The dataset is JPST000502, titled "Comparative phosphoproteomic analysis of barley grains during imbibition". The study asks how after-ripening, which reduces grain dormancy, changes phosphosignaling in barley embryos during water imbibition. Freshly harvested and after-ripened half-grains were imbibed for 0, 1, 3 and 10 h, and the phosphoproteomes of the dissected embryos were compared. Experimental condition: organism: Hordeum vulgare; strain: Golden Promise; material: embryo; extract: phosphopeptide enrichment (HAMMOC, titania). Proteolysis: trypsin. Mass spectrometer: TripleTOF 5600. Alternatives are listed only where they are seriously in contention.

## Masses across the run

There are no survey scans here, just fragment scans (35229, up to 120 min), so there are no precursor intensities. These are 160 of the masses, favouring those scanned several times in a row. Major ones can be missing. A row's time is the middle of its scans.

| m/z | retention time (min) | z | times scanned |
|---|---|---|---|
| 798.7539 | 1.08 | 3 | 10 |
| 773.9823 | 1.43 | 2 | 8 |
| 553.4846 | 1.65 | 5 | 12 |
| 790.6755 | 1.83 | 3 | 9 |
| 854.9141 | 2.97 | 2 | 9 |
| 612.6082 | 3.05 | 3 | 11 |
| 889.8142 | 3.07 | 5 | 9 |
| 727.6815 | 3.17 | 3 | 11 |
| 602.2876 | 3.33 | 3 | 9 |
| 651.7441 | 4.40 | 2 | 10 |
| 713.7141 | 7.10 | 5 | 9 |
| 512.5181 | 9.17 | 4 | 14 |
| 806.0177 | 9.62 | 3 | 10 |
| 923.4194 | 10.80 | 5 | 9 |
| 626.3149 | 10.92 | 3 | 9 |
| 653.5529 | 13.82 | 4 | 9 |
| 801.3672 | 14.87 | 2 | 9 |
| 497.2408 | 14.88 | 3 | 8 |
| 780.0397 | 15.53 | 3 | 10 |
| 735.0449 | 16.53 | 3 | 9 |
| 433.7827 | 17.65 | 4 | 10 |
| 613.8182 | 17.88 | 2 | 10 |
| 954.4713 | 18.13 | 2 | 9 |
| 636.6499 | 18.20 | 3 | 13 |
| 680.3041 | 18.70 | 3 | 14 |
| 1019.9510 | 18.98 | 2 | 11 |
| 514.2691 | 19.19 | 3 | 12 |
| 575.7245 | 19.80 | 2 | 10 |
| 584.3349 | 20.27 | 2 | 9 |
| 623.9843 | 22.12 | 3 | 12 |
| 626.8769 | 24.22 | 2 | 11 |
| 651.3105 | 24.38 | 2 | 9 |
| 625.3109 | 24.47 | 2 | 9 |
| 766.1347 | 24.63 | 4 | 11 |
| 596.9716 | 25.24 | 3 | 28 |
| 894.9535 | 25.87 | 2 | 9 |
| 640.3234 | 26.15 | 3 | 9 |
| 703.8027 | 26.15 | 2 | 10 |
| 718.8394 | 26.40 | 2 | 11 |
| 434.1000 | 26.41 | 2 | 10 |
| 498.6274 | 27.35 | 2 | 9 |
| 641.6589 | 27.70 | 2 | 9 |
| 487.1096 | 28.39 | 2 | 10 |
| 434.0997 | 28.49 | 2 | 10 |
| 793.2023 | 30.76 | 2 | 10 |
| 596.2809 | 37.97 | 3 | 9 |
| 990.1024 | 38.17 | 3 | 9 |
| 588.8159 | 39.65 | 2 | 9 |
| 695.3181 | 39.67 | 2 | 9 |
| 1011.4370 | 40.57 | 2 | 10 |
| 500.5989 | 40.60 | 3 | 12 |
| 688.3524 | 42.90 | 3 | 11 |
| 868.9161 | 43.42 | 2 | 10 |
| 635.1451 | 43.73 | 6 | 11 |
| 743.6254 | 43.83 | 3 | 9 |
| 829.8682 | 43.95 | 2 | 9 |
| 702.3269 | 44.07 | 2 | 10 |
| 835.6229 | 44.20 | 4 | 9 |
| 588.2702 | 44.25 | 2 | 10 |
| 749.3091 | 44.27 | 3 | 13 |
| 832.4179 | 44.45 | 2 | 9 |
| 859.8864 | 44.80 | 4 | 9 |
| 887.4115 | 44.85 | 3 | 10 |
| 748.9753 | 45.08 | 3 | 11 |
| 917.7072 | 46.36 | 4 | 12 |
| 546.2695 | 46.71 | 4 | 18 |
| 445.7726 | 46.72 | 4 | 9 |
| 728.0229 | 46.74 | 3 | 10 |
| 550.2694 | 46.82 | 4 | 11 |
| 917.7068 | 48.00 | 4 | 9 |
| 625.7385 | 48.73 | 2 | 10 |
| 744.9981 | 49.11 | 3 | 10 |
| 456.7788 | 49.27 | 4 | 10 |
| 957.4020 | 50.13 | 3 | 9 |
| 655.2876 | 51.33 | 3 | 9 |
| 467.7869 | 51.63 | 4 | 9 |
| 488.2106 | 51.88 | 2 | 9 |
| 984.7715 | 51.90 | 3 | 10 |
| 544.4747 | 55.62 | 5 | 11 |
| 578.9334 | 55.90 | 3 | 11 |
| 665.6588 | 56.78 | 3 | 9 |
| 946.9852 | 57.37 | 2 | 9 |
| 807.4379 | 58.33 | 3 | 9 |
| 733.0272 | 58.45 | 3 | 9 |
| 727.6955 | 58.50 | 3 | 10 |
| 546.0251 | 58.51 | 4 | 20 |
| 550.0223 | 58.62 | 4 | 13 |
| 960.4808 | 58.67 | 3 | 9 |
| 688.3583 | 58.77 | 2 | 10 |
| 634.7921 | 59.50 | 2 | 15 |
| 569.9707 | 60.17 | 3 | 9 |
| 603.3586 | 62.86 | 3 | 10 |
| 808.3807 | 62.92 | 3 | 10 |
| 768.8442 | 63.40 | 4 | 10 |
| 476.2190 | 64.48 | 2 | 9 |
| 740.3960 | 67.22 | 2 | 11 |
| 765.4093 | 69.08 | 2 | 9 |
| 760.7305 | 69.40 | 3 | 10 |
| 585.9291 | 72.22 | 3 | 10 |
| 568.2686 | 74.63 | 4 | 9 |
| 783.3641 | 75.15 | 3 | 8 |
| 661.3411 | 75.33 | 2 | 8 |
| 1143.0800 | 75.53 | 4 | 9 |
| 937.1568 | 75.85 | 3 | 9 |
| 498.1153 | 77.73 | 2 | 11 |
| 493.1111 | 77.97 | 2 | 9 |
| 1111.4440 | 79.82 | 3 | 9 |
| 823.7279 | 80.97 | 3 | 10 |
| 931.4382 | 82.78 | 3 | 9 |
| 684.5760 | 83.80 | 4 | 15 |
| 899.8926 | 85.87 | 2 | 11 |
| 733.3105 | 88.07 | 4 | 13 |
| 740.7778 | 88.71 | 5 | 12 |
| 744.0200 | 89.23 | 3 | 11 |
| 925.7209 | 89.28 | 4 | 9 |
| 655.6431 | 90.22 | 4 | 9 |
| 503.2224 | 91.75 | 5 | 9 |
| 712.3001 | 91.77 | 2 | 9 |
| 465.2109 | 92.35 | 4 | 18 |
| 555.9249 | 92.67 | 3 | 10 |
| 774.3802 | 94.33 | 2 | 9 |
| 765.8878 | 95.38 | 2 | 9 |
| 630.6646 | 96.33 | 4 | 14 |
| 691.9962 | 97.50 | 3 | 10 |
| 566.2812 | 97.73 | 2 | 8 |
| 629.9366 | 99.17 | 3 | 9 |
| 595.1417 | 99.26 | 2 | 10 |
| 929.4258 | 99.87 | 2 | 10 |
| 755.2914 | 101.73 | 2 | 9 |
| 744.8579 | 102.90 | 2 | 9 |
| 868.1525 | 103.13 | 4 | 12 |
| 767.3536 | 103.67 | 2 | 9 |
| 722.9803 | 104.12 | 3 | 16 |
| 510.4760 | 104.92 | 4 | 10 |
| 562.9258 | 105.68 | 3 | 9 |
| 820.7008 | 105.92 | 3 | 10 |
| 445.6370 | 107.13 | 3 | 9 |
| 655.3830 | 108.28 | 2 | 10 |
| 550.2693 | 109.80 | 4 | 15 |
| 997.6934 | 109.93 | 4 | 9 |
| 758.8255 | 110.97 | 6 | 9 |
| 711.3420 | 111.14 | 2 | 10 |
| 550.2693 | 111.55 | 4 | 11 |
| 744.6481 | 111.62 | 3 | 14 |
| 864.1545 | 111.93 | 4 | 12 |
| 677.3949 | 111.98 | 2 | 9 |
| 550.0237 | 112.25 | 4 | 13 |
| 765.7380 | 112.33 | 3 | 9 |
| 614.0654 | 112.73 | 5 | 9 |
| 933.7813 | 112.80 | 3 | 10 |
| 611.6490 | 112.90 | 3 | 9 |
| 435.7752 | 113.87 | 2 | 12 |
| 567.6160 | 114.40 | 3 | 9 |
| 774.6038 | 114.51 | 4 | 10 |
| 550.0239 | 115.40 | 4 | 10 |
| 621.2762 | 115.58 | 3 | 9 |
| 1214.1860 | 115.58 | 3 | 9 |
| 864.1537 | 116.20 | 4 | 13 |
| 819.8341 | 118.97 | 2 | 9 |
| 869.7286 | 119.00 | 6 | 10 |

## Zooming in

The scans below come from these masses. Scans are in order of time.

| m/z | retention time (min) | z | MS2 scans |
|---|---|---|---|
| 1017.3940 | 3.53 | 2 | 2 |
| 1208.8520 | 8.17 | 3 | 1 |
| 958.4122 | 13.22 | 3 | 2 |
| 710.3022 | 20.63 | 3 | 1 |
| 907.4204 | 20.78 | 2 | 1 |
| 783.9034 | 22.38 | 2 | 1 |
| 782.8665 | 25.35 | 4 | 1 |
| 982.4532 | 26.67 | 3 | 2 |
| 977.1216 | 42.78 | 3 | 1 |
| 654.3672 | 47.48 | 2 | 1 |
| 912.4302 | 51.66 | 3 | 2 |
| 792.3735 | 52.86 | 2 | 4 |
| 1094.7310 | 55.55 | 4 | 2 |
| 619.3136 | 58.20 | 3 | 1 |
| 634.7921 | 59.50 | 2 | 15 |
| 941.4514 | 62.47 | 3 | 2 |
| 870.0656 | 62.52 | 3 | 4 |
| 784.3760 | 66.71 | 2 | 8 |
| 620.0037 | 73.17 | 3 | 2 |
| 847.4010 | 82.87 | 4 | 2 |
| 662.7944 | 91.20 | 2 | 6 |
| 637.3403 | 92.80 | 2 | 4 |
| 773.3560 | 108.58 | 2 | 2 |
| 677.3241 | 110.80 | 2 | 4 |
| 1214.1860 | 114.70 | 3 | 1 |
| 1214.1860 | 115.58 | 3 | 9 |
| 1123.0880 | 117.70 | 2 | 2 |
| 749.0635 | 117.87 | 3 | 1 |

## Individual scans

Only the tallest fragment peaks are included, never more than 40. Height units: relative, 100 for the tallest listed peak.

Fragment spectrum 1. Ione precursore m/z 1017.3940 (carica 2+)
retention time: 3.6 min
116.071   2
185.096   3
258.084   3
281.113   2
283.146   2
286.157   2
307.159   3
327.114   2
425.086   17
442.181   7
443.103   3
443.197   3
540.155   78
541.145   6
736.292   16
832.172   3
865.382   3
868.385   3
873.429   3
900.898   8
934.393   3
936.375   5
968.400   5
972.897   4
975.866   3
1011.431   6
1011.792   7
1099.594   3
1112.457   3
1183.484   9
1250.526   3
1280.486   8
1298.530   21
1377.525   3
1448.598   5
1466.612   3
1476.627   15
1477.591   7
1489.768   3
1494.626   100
Matched peaks:
b14	1494.626
y4	540.155
b12	1298.530
y3-H2O	425.086
b14-H2O	1476.627
b11	1183.484
b12-H2O	1280.486
b14-NH3	1477.591
y4-H3PO4	442.181
precursor-H3PO4²⁺	968.400
b10	1112.457
y3	443.103
y1	116.071
Possible identities:
#1 EDDASIQHTDADPVPC(cam)S(ph)P (90%)

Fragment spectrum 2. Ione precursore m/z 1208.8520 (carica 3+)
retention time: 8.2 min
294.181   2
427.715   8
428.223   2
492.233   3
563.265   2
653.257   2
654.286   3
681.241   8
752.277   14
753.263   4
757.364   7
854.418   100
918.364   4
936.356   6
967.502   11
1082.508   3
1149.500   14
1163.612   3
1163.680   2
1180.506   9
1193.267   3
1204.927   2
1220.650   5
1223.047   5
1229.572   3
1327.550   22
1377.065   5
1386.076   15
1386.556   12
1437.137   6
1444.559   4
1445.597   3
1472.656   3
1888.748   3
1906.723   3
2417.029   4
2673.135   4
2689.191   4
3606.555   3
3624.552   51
Matched peaks:
y8	854.418
precursor	3624.552
b12	1327.550
b27²⁺	1386.076
b7	752.277
y23²⁺	1149.500
y9	967.502
b6	681.241
y8²⁺	427.715
y7	757.364
b9	936.356
y28²⁺	1437.137
y12	1220.650
b27-H2O²⁺	1377.065
y24²⁺	1223.047
y26	2689.191
b9-H2O	918.364
b27-H3PO4	2673.135
y11	1163.612
b7-H3PO4	654.286
y29²⁺	1472.656
b11-H3PO4	1082.508
b12-H3PO4	1229.572
b17	1888.748
y4	492.233
y5	563.265
Possible identities:
#1 HVS(ph)GGYAPSPFFPDSDFGGGDDDGPVLPPPAEMGR (85%)

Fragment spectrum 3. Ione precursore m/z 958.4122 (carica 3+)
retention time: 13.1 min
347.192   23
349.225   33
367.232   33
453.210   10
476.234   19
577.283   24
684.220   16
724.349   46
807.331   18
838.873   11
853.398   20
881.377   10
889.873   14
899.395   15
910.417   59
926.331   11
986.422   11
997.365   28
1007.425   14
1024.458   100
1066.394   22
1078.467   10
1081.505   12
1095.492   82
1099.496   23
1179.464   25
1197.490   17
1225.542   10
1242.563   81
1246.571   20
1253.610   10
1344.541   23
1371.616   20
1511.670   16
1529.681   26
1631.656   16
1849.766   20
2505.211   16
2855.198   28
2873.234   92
Matched peaks:
y9	1024.458
y10	1095.492
y11	1242.563
y8	910.417
y6	724.349
b12	997.365
y14	1529.681
b14-H2O	1179.464
y5	577.283
b14-H3PO4	1099.496
b15	1344.541
y3	347.192
b13-H2O	1066.394
b15-H3PO4	1246.571
y12	1371.616
y7	853.398
b20	1849.766
y4	476.234
b14	1197.490
b7	684.220
y14-H2O	1511.670
b18	1631.656
b12-H3PO4	899.395
y9-NH3	1007.425
b13-H3PO4	986.422
y15²⁺	838.873
b11	926.331
y26³⁺	881.377
y10-NH3	1078.467
y11-NH3	1225.542
Possible identities:
#1 SGSGS(ph)LDGGGAASLFGTEFANGEFTEAEK (45%)
#2 SGS(ph)GSLDGGGAASLFGTEFANGEFTEAEK (35%)
#3 S(ph)GSGSLDGGGAASLFGTEFANGEFTEAEK (15%)
The doubt is over which residue is modified.

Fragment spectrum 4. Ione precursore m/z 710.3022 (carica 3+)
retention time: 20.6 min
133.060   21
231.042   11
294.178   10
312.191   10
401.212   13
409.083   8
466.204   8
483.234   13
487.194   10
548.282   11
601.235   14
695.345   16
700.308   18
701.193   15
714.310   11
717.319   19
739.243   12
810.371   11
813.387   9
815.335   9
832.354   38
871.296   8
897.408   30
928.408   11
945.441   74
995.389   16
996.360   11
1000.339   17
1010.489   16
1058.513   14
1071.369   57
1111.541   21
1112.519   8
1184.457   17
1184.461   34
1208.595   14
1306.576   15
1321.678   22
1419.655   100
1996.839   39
Matched peaks:
y8	945.441
b7	1071.369
b15	1996.839
y7	832.354
b8	1184.461
y1	133.060
y10-H2O	1111.541
y6	717.319
y6-NH3	700.308
b6	1000.339
b3	701.193
y9	1058.513
y4	483.234
y8-NH3	928.408
internal-DSFH	487.194
y7-NH3	815.335
y10-NH3	1112.519
y4-NH3	466.204
Possible identities:
#1 C(gsh)EYLADAIIDSFHNVN (90%)

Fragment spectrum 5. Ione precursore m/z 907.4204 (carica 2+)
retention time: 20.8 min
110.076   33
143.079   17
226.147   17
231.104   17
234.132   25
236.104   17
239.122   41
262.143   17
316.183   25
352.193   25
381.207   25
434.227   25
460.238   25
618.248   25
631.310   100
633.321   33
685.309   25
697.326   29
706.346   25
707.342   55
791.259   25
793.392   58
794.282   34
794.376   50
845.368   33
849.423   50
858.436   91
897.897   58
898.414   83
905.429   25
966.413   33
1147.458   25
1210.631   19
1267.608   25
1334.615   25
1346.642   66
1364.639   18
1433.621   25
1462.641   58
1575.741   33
Matched peaks:
precursor-H3PO4²⁺	858.436
precursor-H2O²⁺	898.414
y7-H2O	793.392
y14	1462.641
y7-NH3	794.376
y15	1575.741
b3	352.193
y3	381.207
b10-H3PO4	905.429
y13-H3PO4	1267.608
b14	1433.621
y14-H3PO4	1364.639
Possible identities:
#1 HTLPSGGVS(ph)SSTELFSK (25%)
#2 HTLPS(ph)GGVSSSTELFSK (20%)
#3 HTLPSGGVSSST(ph)ELFSK (15%)
#4 HTLPSGGVSS(ph)STELFSK (15%)
The doubt is over which residue is modified.

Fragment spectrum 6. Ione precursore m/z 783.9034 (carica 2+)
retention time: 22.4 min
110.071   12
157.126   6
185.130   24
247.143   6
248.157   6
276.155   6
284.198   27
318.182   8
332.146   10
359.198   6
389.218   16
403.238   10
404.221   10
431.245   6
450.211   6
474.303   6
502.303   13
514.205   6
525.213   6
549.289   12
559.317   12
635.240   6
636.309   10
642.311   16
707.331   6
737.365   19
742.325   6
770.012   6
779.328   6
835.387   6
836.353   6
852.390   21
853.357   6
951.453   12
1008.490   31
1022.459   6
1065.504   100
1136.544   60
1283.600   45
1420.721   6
Matched peaks:
y11	1065.504
y12	1136.544
y13	1283.600
y10	1008.490
b3	284.198
b2	185.130
y8	852.390
y7	737.365
internal-AVFA	389.218
y13²⁺	642.311
b5	502.303
y5	549.289
b6	559.317
y9	951.453
internal-TET	332.146
y6	636.309
internal-AVF	318.182
b15	1420.721
internal-VF	247.143
y2	248.157
y3-H2O	359.198
Possible identities:
#1 IAVFAGGVDTSATETK (99%)

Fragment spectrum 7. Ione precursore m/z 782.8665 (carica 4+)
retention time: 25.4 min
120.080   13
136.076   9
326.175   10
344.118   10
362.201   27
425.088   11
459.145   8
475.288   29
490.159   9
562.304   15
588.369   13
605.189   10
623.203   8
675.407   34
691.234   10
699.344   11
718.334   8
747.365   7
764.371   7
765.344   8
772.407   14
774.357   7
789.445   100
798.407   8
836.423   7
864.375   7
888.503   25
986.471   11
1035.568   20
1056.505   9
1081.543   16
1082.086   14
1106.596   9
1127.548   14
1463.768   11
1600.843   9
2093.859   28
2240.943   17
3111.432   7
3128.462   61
Matched peaks:
y8	789.445
y7	675.407
y5	475.288
b19	2093.859
y4	362.201
y9	888.503
y10	1035.568
b20	2240.943
y8-NH3	772.407
imm. F	120.080
y6	588.369
y14	1463.768
y27³⁺	986.471
b6-NH3	605.189
b4	344.118
b7-H2O	691.234
y15	1600.843
imm. Y	136.076
b5	459.145
y23³⁺	836.423
Possible identities:
#1 NGGDDYSEEPVEVHHVEEAFVNSLLSGAK (90%)

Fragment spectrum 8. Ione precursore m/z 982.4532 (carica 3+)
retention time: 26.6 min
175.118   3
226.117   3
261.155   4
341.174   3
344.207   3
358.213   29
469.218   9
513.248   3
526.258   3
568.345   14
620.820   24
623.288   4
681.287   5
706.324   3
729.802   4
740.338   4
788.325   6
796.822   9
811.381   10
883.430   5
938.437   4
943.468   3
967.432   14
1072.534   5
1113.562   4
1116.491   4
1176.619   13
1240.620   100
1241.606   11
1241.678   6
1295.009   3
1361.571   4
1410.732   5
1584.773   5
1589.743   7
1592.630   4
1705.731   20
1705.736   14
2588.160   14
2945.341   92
Matched peaks:
y11	1240.620
precursor	2945.341
y3	358.213
y11²⁺	620.820
b17	1705.731
b10-H3PO4	967.432
b25	2588.160
y5	568.345
y11-CH4SO	1176.619
b8	811.381
b4	469.218
b16²⁺	796.822
b16-NH3²⁺	788.325
b13²⁺	681.287
y13	1410.732
y9	1072.534
y15	1584.773
y17-H2O²⁺	883.430
y2	261.155
b7	740.338
b13	1361.571
b16	1592.630
internal-PQ	226.117
Possible identities:
#1 HALM(ox)PSSASS(ph)PQASSGLPAEEVM(ox)PIPNK (65%)
#2 HALM(ox)PSSAS(ph)SPQASSGLPAEEVM(ox)PIPNK (20%)
The doubt is over which residue is modified.

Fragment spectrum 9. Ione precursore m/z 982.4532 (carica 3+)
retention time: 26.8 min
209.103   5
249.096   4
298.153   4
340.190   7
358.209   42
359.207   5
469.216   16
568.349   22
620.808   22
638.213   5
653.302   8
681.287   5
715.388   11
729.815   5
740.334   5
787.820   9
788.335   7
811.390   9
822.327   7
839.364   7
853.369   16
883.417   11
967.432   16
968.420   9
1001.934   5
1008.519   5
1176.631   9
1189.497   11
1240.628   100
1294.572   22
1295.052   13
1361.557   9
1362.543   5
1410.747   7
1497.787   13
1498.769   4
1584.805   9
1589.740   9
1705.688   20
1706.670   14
Matched peaks:
y11	1240.628
y3	358.209
y11²⁺	620.808
y5	568.349
b25²⁺	1294.572
b4	469.216
b17²⁺	853.369
b10-H3PO4	967.432
y14	1497.787
y6	715.388
b23²⁺	1189.497
y11-CH4SO	1176.631
b8	811.390
b16-H2O²⁺	787.820
b13	1361.557
y15	1584.805
b6	653.302
y13	1410.747
b7	740.334
b2	209.103
b13²⁺	681.287
b20²⁺	1001.934
Possible identities:
#1 HALM(ox)PSSASS(ph)PQASSGLPAEEVM(ox)PIPNK (70%)
#2 HALM(ox)PSSAS(ph)SPQASSGLPAEEVM(ox)PIPNK (30%)
The doubt is over which residue is modified.

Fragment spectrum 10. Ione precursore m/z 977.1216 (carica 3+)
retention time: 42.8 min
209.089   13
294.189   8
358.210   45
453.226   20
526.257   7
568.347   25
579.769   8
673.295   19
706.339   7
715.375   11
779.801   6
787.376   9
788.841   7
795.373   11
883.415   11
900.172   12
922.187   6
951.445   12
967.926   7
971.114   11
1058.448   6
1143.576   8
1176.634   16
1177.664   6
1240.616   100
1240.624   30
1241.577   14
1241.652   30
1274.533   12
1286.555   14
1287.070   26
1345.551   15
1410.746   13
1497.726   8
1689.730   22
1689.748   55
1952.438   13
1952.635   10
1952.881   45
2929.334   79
Matched peaks:
precursor	2929.334
y3	358.210
y11	1240.624
y5	568.347
b17	1689.730
b4	453.226
b13²⁺	673.295
y11-CH4SO	1176.634
b13	1345.551
b25²⁺	1286.555
y13	1410.746
b12	1274.533
b10-H3PO4	951.445
y6	715.375
precursor-H2O³⁺	971.114
b8	795.373
a3	294.189
y10	1143.576
b7-H2O	706.339
b16²⁺	788.841
b21²⁺	1058.448
Possible identities:
#1 HALMPSSASS(ph)PQASSGLPAEEVM(ox)PIPNK (65%)
#2 HALMPSSAS(ph)SPQASSGLPAEEVM(ox)PIPNK (20%)
The doubt is over which residue is modified.

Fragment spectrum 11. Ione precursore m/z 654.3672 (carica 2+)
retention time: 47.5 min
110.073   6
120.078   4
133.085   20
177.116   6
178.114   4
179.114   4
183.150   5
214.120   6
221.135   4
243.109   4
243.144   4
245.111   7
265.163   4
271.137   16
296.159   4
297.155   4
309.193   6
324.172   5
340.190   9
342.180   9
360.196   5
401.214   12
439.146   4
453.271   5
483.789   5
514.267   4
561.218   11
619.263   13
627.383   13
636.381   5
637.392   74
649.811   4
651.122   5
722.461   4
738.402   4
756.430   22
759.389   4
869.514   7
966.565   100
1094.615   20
Matched peaks:
y8	966.565
y6	756.430
y10	1094.615
b3	271.137
y5	627.383
y3	401.214
internal-PIE	340.190
b4	342.180
y2	245.111
y7	869.514
b2	214.120
b4-H2O	324.172
y8²⁺	483.789
internal-PIEL	453.271
internal-PIELIR	722.461
internal-NGA	243.109
a3	243.144
y6-H2O	738.402
Possible identities:
#1 VNGAPIELIRPE (99%)

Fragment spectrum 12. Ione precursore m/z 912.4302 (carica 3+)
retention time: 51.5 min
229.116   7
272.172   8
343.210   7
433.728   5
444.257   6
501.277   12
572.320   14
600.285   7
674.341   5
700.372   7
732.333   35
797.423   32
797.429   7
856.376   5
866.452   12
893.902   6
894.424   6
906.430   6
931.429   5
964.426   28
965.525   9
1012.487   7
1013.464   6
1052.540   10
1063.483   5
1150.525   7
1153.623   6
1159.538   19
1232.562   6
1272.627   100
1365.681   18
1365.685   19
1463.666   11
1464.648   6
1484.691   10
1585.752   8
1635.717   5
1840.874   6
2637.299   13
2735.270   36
Matched peaks:
b10	1272.627
precursor	2735.270
y14²⁺	732.333
y9	964.426
b9	1159.538
y14-H3PO4	1365.681
y6	572.320
y5	501.277
y9-H3PO4	866.452
y14	1463.666
y11-H3PO4	1052.540
b12	1484.691
y10-H3PO4	965.525
y2	272.172
b13	1585.752
y8	797.429
y11	1150.525
y3	343.210
b2	229.116
b8	1012.487
b5	600.285
y7	700.372
precursor-H2O³⁺	906.430
y4	444.257
b22²⁺	1232.562
b16-H3PO4	1840.874
y10	1063.483
y9-H3PO4²⁺	433.728
Possible identities:
#1 DLLEEFQHFLPDTSVS(ph)PQAGTAPR (99%)

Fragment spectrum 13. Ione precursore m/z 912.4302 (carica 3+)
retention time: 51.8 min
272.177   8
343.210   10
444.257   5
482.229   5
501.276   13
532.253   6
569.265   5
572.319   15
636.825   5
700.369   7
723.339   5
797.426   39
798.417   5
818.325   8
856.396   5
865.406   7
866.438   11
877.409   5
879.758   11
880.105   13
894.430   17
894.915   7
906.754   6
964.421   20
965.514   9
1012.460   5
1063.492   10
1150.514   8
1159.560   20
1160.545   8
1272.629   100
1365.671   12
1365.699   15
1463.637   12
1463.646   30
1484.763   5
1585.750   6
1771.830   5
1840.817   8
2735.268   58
The same precursor as scan 12 and at about the same time. Recurring here: scan 12's y5, y6, y7, y8, y9, y10, y11 and y14.
Matched peaks:
b10	1272.629
precursor	2735.268
y8	797.426
y14	1463.646
b9	1159.560
y9	964.421
y6	572.319
y5	501.276
y14-H3PO4	1365.671
y9-H3PO4	866.438
precursor-H3PO4³⁺	879.758
y3	343.210
y10	1063.492
y10-H3PO4	965.514
y11	1150.514
y2	272.177
y7	700.369
y10²⁺	532.253
precursor-NH3³⁺	906.754
b13	1585.750
b8	1012.460
y4	444.257
b10²⁺	636.825
b15-H2O²⁺	877.409
b15	1771.830
Possible identities:
#1 DLLEEFQHFLPDTSVS(ph)PQAGTAPR (99%)

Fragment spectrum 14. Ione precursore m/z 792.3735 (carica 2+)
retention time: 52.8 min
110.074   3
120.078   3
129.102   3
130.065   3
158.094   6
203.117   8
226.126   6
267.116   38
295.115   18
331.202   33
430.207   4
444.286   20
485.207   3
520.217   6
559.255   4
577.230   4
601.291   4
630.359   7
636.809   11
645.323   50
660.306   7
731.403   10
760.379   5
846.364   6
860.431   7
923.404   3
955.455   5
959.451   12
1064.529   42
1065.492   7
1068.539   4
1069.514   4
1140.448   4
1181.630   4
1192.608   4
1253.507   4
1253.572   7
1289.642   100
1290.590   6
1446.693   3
Matched peaks:
y12	1289.642
y12²⁺	645.323
y10	1064.529
a2	267.116
y3	331.202
y4	444.286
b2	295.115
y12-NH3²⁺	636.809
y7	731.403
internal-PQGFET	660.306
y6	630.359
y8	860.431
b11	1253.572
b4	520.217
precursor-CH4SO²⁺	760.379
internal-PQGFE	559.255
b10	1140.448
y11	1192.608
imm. F	120.078
y1-H2O	129.102
Possible identities:
#1 M(ox)FPQGFETADLPSK (99%)

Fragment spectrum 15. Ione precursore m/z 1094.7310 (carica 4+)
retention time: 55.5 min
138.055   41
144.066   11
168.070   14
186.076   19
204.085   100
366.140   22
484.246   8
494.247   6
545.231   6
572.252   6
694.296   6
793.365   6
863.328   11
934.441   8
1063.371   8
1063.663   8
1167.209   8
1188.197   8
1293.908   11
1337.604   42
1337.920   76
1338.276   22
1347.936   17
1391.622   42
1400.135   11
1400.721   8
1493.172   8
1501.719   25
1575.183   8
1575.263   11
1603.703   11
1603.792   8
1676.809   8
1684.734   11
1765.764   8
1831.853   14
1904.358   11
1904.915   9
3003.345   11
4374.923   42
Matched peaks: none made
Possible identities: no peptide assigned

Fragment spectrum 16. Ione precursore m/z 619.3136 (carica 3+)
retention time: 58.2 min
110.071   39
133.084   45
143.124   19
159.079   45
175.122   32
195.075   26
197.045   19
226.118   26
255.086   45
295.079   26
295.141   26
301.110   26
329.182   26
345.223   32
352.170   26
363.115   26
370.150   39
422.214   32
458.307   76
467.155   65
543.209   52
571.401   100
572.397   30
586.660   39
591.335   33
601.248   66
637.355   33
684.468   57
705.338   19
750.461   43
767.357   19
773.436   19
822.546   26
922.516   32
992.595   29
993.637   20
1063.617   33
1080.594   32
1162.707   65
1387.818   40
Matched peaks:
y5	571.401
y4	458.307
y11	1162.707
y6	684.468
a2	159.079
y13	1387.818
imm. H	110.071
y10	1063.617
y1	175.122
y3	345.223
internal-GNHL	422.214
y9	992.595
b3	301.110
Possible identities:
#1 DANS(ph)PQVAGNHLLLAVR as its M+1 isotope (99%)

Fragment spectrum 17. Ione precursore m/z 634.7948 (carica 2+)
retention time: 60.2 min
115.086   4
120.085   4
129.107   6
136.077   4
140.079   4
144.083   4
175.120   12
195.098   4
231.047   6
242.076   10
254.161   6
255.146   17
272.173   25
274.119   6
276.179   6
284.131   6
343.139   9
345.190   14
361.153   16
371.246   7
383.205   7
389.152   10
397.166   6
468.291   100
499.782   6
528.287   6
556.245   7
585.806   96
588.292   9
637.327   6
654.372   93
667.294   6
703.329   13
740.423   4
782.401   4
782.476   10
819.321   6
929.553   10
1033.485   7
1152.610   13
Matched peaks:
y4	468.291
precursor-H3PO4²⁺	585.806
y5	654.372
y2	272.173
y2-NH3	255.146
b6-H3PO4	703.329
y1	175.120
y6	782.476
b3-H3PO4	242.076
b4-H3PO4	389.152
y7	929.553
y3	371.246
y2-H2O	254.161
y9-H3PO4²⁺	528.287
y8-H3PO4²⁺	499.782
Possible identities:
#1 DGS(ph)FKWPVPR (99%)

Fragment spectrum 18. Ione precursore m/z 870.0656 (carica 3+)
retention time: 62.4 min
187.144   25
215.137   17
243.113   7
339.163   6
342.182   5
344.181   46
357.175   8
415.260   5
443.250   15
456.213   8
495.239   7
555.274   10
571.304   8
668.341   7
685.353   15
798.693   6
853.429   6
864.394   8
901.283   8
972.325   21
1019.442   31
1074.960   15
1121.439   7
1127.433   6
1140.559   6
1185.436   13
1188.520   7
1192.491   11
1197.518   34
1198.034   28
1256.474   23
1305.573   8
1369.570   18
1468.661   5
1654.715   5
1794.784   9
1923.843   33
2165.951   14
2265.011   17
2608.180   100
Matched peaks:
precursor	2608.180
b3	344.181
y20²⁺	1197.518
y16	1923.843
y17²⁺	1019.442
a2	187.144
y9	1256.474
y6	972.325
y10	1369.570
b2	215.137
y19	2265.011
b4	443.250
y18-NH3²⁺	1074.960
b6	685.353
y18	2165.951
y8	1185.436
internal-PATGEV	555.274
y5	901.283
y10-CH4SO	1305.573
b5	571.304
precursor-NH3³⁺	864.394
internal-EVQ	357.175
y20-H2O²⁺	1188.520
y8-CH4SO	1121.439
b11	1140.559
b8	853.429
y11	1468.661
y13	1654.715
Possible identities:
#1 TIEVQNPATGEVLANVAC(gsh)M(ox)GNR (85%)

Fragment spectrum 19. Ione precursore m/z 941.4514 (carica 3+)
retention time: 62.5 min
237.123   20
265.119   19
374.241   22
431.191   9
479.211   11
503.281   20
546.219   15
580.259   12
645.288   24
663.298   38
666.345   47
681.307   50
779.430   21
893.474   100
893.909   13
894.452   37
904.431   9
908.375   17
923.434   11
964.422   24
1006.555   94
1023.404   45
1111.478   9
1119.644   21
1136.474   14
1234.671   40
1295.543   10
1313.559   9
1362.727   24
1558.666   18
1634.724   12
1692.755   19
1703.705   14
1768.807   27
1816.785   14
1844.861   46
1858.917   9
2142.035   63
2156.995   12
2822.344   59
Matched peaks:
y8	893.474
y9	1006.555
y19	2142.035
precursor	2822.344
b6	681.307
y6	666.345
y11	1234.671
b6-H2O	663.298
b9	964.422
y12	1362.727
y4	374.241
y7	779.430
y10	1119.644
a2	237.123
y5	503.281
b2	265.119
internal-PGEFD	546.219
b16	1816.785
b15	1703.705
b5	580.259
b19	2156.995
b4	479.211
b12-H2O	1295.543
b12	1313.559
y16	1858.917
internal-PGEF	431.191
b10	1111.478
Possible identities:
#1 TYVDTTPGEFDSFQDIINLYEGGIK (99%)

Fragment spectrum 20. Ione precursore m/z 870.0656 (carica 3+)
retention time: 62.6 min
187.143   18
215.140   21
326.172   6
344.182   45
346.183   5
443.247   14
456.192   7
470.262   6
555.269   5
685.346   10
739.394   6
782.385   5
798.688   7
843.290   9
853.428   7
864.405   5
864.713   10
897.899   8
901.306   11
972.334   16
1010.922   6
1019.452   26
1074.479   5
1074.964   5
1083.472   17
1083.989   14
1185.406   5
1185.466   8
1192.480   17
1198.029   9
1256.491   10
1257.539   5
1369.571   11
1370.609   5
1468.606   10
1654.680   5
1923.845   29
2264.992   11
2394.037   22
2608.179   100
The same precursor as scan 18 and at about the same time. Recurring here: that scan's b8, y6, y9, y10, y13, y16, y17²⁺ and y19.
Matched peaks:
precursor	2608.179
b3	344.182
y16	1923.845
y17²⁺	1019.452
y20	2394.037
b2	215.140
a2	187.143
y9-CH4SO	1192.480
y18²⁺	1083.472
y6	972.334
b4	443.247
y19	2264.992
y5	901.306
y10	1369.571
b6	685.346
y11	1468.606
y9	1256.491
y8	1185.466
y20³⁺	798.688
b8	853.428
b3-H2O	326.172
internal-IEVQ	470.262
y17-NH3²⁺	1010.922
y13	1654.680
y3	346.183
precursor-NH3³⁺	864.405
y18-H2O²⁺	1074.479
y18-NH3²⁺	1074.964
Possible identities:
#1 TIEVQNPATGEVLANVAC(gsh)M(ox)GNR (90%)

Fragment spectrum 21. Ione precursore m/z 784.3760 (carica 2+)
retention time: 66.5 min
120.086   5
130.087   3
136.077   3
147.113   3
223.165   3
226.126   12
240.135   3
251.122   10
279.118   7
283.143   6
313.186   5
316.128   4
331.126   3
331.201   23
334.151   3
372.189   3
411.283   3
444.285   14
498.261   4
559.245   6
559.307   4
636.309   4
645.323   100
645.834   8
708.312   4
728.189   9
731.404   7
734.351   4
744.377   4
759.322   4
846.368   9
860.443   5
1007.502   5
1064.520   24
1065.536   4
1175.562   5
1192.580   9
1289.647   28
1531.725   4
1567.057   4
Relative to scan 14, this peptide measures about 16.00 Da lighter. Shared peaks include that scan's y3, y4, y7, y8, y10, y12 and y12²⁺. Shifted by that mass: that scan's b2 to 279.118.
Matched peaks:
y12²⁺	645.323
y12	1289.647
y10	1064.520
y3	331.201
y4	444.285
a2	251.122
y11	1192.580
y7	731.404
b2	279.118
internal-PQG	283.143
y9	1007.502
y11-NH3	1175.562
y3-H2O	313.186
y8	860.443
y12-H2O²⁺	636.309
y5	559.307
b6	708.312
y1-NH3	130.087
y1	147.113
Possible identities:
#1 MFPQGFETADLPSK (99%)

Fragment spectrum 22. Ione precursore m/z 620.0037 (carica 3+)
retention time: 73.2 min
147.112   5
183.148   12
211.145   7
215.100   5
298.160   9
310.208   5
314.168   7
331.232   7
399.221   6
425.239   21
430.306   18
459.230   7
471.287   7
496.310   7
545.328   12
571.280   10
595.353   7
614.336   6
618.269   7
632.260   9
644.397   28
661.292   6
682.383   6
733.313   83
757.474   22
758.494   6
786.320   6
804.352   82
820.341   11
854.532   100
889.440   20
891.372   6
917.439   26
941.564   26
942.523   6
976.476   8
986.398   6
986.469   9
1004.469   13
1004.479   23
Matched peaks:
y8	854.532
b7	733.313
b8	804.352
y6	644.397
b9	917.439
y9	941.564
y7	757.474
internal-PLVD	425.239
a9	889.440
y4	430.306
b10	1004.469
internal-PL-CO	183.148
y5	545.328
b10-H2O	986.469
y9²⁺	471.287
internal-PL	211.145
y3	331.232
precursor-NH3³⁺	614.336
internal-DVAL	399.221
y1	147.112
internal-VD	215.100
Possible identities:
#1 TGRESSDALSPLVDVALK (99%)

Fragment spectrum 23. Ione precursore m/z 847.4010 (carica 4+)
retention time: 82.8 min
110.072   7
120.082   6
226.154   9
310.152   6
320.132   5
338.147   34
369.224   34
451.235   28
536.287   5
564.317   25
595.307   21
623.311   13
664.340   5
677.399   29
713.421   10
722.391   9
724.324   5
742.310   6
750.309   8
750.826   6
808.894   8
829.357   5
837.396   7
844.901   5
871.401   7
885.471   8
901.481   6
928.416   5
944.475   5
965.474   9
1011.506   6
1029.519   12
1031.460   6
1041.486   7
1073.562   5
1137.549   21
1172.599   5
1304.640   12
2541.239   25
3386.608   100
Matched peaks:
y3	369.224
b3	338.147
b6	677.399
b4	451.235
b5	564.317
b24-NH3²⁺	1304.640
y13²⁺	750.309
imm. H	110.072
y9-H3PO4	1031.460
a3	310.152
b3-H2O	320.132
y6-H3PO4	664.340
b17²⁺	944.475
Possible identities:
#1 (ac)-ASHIILPKEEEEEGLAVAVEADHDS(ph)PEPPR (90%)

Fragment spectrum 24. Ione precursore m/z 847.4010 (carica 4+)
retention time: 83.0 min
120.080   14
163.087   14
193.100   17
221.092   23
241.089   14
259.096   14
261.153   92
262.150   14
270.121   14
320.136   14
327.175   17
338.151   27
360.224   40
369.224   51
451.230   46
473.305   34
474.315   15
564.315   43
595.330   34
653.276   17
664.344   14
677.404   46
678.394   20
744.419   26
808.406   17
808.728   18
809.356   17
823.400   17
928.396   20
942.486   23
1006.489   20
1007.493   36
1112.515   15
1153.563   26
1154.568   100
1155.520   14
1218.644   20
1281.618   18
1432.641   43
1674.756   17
The same precursor as scan 23 and at about the same time. The peaks in common include that scan's b3, b4, b5, b6 and y3.
Matched peaks:
y3	369.224
b6	677.404
b4	451.230
b5	564.315
y5	595.330
b3	338.151
y6-H3PO4	664.344
b3-H2O	320.136
Possible identities:
#1 (ac)-ASHIILPKEEEEEGLAVAVEADHDS(ph)PEPPR (60%)

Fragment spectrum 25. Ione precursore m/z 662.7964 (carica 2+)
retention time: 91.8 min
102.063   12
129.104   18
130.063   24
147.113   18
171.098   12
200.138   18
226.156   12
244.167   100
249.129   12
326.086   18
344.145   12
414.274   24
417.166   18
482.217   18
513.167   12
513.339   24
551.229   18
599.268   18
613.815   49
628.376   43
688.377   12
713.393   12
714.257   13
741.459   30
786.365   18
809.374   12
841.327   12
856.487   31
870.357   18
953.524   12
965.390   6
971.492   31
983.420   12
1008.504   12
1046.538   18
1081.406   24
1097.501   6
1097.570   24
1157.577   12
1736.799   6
Matched peaks:
y2	244.167
precursor-H3PO4²⁺	613.815
y6	628.376
y8	856.487
y9	971.492
y7	741.459
y5	513.339
y4	414.274
b9	1081.406
y1-H2O	129.104
y1	147.113
a2	326.086
b8-H3PO4	870.357
y2-H2O	226.156
internal-DDI	344.145
y10	1157.577
Possible identities:
#1 S(ph)WDDIDVGLPK (99%)

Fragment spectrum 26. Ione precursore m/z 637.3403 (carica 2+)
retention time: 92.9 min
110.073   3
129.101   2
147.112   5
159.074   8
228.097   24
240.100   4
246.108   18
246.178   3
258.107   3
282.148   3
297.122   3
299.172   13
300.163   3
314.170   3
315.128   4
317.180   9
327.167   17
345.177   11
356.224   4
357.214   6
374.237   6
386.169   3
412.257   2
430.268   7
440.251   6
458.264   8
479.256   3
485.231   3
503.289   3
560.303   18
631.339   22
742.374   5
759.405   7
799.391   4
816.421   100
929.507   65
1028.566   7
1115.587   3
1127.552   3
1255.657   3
Matched peaks:
y8	816.421
y9	929.507
b3-H2O	228.097
y6	631.339
b3	246.108
y5	560.303
b4-H2O	327.167
internal-LGQ	299.172
b4	345.177
a4	317.180
b5	458.264
b2	159.074
y10	1028.566
a5	430.268
y7	759.405
y3	374.237
b5-H2O	440.251
y3-NH3	357.214
y1	147.112
y7-NH3	742.374
internal-GEQ	315.128
y8-NH3	799.391
y2	246.178
internal-EQ	258.107
y4	503.289
internal-QAGE	386.169
b12	1127.552
y11	1115.587
y1-H2O	129.101
Possible identities:
#1 TGSVLGQAGEQVK (99%)

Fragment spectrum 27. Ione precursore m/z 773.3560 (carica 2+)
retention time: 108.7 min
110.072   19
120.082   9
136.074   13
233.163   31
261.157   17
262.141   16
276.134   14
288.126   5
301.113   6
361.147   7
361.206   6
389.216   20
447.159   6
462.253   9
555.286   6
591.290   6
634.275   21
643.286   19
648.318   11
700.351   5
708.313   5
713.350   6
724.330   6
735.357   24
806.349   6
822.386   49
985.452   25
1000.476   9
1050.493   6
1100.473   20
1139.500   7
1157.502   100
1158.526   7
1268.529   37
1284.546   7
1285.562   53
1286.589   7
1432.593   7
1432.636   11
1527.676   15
Matched peaks:
y11	1157.502
y12	1285.562
y8	822.386
y12-NH3	1268.529
a2	233.163
y9	985.452
y7	735.357
y12-H2O²⁺	634.275
y10	1100.473
b3	389.216
y12²⁺	643.286
b2	261.157
y2	262.141
internal-FQ	276.134
imm. Y	136.074
y6	648.318
y13	1432.636
y4	462.253
imm. F	120.082
y11-H2O	1139.500
y3	361.206
internal-QGD	301.113
y5	591.290
b6	724.330
y13-NH3²⁺	708.313
Possible identities:
#1 IFQGDYSSGETVDK (99%)

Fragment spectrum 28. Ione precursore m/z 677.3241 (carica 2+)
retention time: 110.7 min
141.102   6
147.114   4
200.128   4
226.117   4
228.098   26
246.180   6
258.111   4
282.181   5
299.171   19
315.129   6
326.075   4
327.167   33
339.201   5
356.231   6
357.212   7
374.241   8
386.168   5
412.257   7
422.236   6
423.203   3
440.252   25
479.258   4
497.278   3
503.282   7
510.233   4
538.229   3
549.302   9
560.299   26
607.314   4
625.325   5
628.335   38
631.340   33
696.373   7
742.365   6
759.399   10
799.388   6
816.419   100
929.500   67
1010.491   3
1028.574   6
Relative to scan 26, this peptide measures about 79.97 Da heavier. Recurring here: scan 26's y3, y4, y5, y6, y7, y8, y9 and y10. Shifted by that mass: scan 26's b3 to 326.075, b5 to 538.229.
Matched peaks:
y8	816.419
y9	929.500
precursor-H3PO4²⁺	628.335
y6	631.340
b4-H3PO4	327.167
y5	560.299
b3-H3PO4	228.098
b5-H3PO4	440.252
internal-LGQ	299.171
y7	759.399
y11-H3PO4²⁺	549.302
y3	374.241
y3-NH3	357.212
y4	503.282
b8-H3PO4	696.373
y10	1028.574
internal-GEQ	315.129
y2	246.180
y7-NH3	742.365
y3-H2O	356.231
y8-NH3	799.388
internal-QAGE	386.168
b7-H3PO4	625.325
a5	510.233
y1	147.114
b3	326.075
b6-H3PO4	497.278
b5	538.229
b11-H3PO4	1010.491
Possible identities:
#1 TGS(ph)VLGQAGEQVK (80%)
#2 T(ph)GSVLGQAGEQVK (20%)
The doubt is over which residue is modified.

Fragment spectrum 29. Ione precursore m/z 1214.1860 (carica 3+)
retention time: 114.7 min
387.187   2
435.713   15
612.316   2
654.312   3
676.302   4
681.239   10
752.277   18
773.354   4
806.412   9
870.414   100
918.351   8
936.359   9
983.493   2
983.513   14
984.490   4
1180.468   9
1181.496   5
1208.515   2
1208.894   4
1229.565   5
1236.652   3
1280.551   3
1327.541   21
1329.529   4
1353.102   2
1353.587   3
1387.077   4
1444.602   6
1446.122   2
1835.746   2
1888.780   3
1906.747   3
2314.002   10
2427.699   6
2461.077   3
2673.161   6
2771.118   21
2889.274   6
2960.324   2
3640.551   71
Against scan 2, the neutral mass is about 16.00 Da heavier. Shared peaks include scan 2's b6, b7, b9, b12 and b17. Shifted by that mass, divided by the ion's charge: that scan's y7 to 773.354, y8 to 870.414, y8²⁺ to 435.713, y9 to 983.493, y12 to 1236.652.
Matched peaks:
y8	870.414
precursor	3640.551
b12	1327.541
b27	2771.118
b7	752.277
y8²⁺	435.713
y23	2314.002
b6	681.239
b9	936.359
y8-CH4SO	806.412
b11	1180.468
b9-H2O	918.351
y28	2889.274
b27-H3PO4	2673.161
b12-H3PO4	1229.565
b26²⁺	1329.529
y6	676.302
y7	773.354
b7-H3PO4	654.312
y12	1236.652
b17	1888.780
b26-H3PO4²⁺	1280.551
y24	2461.077
y29	2960.324
y26²⁺	1353.102
y9	983.493
precursor-NH3³⁺	1208.515
y7²⁺	387.187
Possible identities:
#1 HVS(ph)GGYAPSPFFPDSDFGGGDDDGPVLPPPAEM(ox)GR (90%)

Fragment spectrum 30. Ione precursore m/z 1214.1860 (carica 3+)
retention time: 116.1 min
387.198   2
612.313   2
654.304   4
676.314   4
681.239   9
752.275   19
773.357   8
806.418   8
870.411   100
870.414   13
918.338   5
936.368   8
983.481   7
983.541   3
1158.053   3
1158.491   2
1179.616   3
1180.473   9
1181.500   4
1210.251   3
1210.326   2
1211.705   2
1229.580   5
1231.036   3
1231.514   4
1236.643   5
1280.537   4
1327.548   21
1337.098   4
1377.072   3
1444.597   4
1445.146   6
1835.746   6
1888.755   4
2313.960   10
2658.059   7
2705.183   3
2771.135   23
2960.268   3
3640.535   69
The same precursor as scan 29. Recurring here: that scan's b12, b17, b27, y6, y7, y8, y12 and y29.
Matched peaks:
precursor	3640.535
b27	2771.135
b12	1327.548
b7	752.275
y8	870.414
b6	681.239
b11	1180.473
y7	773.357
y8-CH4SO	806.418
b9	936.368
b26	2658.059
y28²⁺	1445.146
b12-H3PO4	1229.580
b9-H2O	918.338
y12	1236.643
b7-H3PO4	654.304
b26-H3PO4²⁺	1280.537
y6	676.314
b27-H3PO4²⁺	1337.098
b17	1888.755
b27-H2O²⁺	1377.072
y26	2705.183
y11	1179.616
y24²⁺	1231.036
y29	2960.268
y6-CH4SO	612.313
Possible identities:
#1 HVS(ph)GGYAPSPFFPDSDFGGGDDDGPVLPPPAEM(ox)GR (90%)

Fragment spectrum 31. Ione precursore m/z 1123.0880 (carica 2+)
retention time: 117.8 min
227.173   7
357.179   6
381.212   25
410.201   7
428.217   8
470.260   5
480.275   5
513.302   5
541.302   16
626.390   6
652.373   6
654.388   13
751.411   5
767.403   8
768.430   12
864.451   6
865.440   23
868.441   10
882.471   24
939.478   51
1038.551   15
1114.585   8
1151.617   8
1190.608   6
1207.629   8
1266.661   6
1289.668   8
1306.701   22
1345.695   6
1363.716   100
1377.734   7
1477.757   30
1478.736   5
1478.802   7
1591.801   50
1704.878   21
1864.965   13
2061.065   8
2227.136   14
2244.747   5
Matched peaks:
y13	1363.716
y9	939.478
y15	1591.801
y14	1477.757
y3	381.212
b9	882.471
b9-NH3	865.440
b13	1306.701
y16	1704.878
b6	541.302
y10	1038.551
b7	654.388
b19	1864.965
b8	768.430
y8	868.441
y11	1151.617
precursor-NH3²⁺	1114.585
y7	767.403
b5	428.217
b13-NH3	1289.668
y20	2061.065
b12	1207.629
b14	1377.734
b15	1478.802
b5-H2O	410.201
a7	626.390
b9-H2O	864.451
b12-NH3	1190.608
y12	1266.661
y6	652.373
y13-H2O	1345.695
internal-IGAD	357.179
y4	480.275
a6	513.302
b8-NH3	751.411
Possible identities:
#1 AIGADLLNNPDLVATDATVSFK (98%)

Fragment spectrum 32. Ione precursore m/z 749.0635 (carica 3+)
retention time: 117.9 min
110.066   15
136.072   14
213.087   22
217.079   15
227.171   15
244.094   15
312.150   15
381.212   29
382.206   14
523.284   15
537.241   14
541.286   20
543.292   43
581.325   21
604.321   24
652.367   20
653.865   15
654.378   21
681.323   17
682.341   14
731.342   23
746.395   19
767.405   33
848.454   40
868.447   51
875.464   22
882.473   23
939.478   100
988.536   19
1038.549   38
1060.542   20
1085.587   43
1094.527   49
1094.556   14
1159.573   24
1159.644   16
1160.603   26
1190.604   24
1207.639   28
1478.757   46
Same neutral mass as scan 31, at another charge and at about the same time. Shared peaks include that scan's b9, b12, y3, y6, y7, y8, y9 and y10.
Matched peaks:
y9	939.478
y8	868.447
b15	1478.757
y10	1038.549
y7	767.405
y3	381.212
b12	1207.639
b12-NH3	1190.604
b9	882.473
internal-PD	213.087
b7	654.378
y5	581.325
y6	652.367
internal-GAD	244.094
b6-H2O	523.284
b11	1094.556
Possible identities:
#1 AIGADLLNNPDLVATDATVSFK (90%)

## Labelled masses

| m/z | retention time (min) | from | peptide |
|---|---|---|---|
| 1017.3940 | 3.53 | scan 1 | EDDASIQHTDADPVPC(cam)S(ph)P |
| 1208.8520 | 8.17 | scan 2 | HVS(ph)GGYAPSPFFPDSDFGGGDDDGPVLPPPAEMGR |
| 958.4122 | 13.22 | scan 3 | SGSGS(ph)LDGGGAASLFGTEFANGEFTEAEK (site uncertain) |
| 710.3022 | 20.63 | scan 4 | C(gsh)EYLADAIIDSFHNVN |
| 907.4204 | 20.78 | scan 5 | HTLPSGGVS(ph)SSTELFSK (only a guess) |
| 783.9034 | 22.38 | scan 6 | IAVFAGGVDTSATETK |
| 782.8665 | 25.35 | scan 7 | NGGDDYSEEPVEVHHVEEAFVNSLLSGAK |
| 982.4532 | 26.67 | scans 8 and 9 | HALM(ox)PSSASS(ph)PQASSGLPAEEVM(ox)PIPNK (site uncertain) |
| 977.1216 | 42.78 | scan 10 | HALMPSSASS(ph)PQASSGLPAEEVM(ox)PIPNK (site uncertain) |
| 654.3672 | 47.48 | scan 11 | VNGAPIELIRPE |
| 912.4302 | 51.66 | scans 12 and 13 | DLLEEFQHFLPDTSVS(ph)PQAGTAPR |
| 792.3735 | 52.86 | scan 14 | M(ox)FPQGFETADLPSK |
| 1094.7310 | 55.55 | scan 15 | not assigned |
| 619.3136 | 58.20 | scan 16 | DANS(ph)PQVAGNHLLLAVR as its M+1 isotope |
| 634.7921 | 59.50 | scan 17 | DGS(ph)FKWPVPR |
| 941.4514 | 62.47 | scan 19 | TYVDTTPGEFDSFQDIINLYEGGIK |
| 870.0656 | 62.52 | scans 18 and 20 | TIEVQNPATGEVLANVAC(gsh)M(ox)GNR |
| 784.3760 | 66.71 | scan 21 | MFPQGFETADLPSK |
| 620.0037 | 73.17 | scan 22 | TGRESSDALSPLVDVALK |
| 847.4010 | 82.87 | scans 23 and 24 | (ac)-ASHIILPKEEEEEGLAVAVEADHDS(ph)PEPPR |
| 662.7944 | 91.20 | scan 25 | S(ph)WDDIDVGLPK |
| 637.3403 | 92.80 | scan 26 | TGSVLGQAGEQVK |
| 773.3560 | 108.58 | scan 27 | IFQGDYSSGETVDK |
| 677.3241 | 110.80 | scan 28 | TGS(ph)VLGQAGEQVK (site uncertain) |
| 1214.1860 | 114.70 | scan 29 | HVS(ph)GGYAPSPFFPDSDFGGGDDDGPVLPPPAEM(ox)GR |
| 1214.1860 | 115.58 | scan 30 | HVS(ph)GGYAPSPFFPDSDFGGGDDDGPVLPPPAEM(ox)GR |
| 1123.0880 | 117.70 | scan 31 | AIGADLLNNPDLVATDATVSFK |
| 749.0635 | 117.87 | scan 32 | AIGADLLNNPDLVATDATVSFK |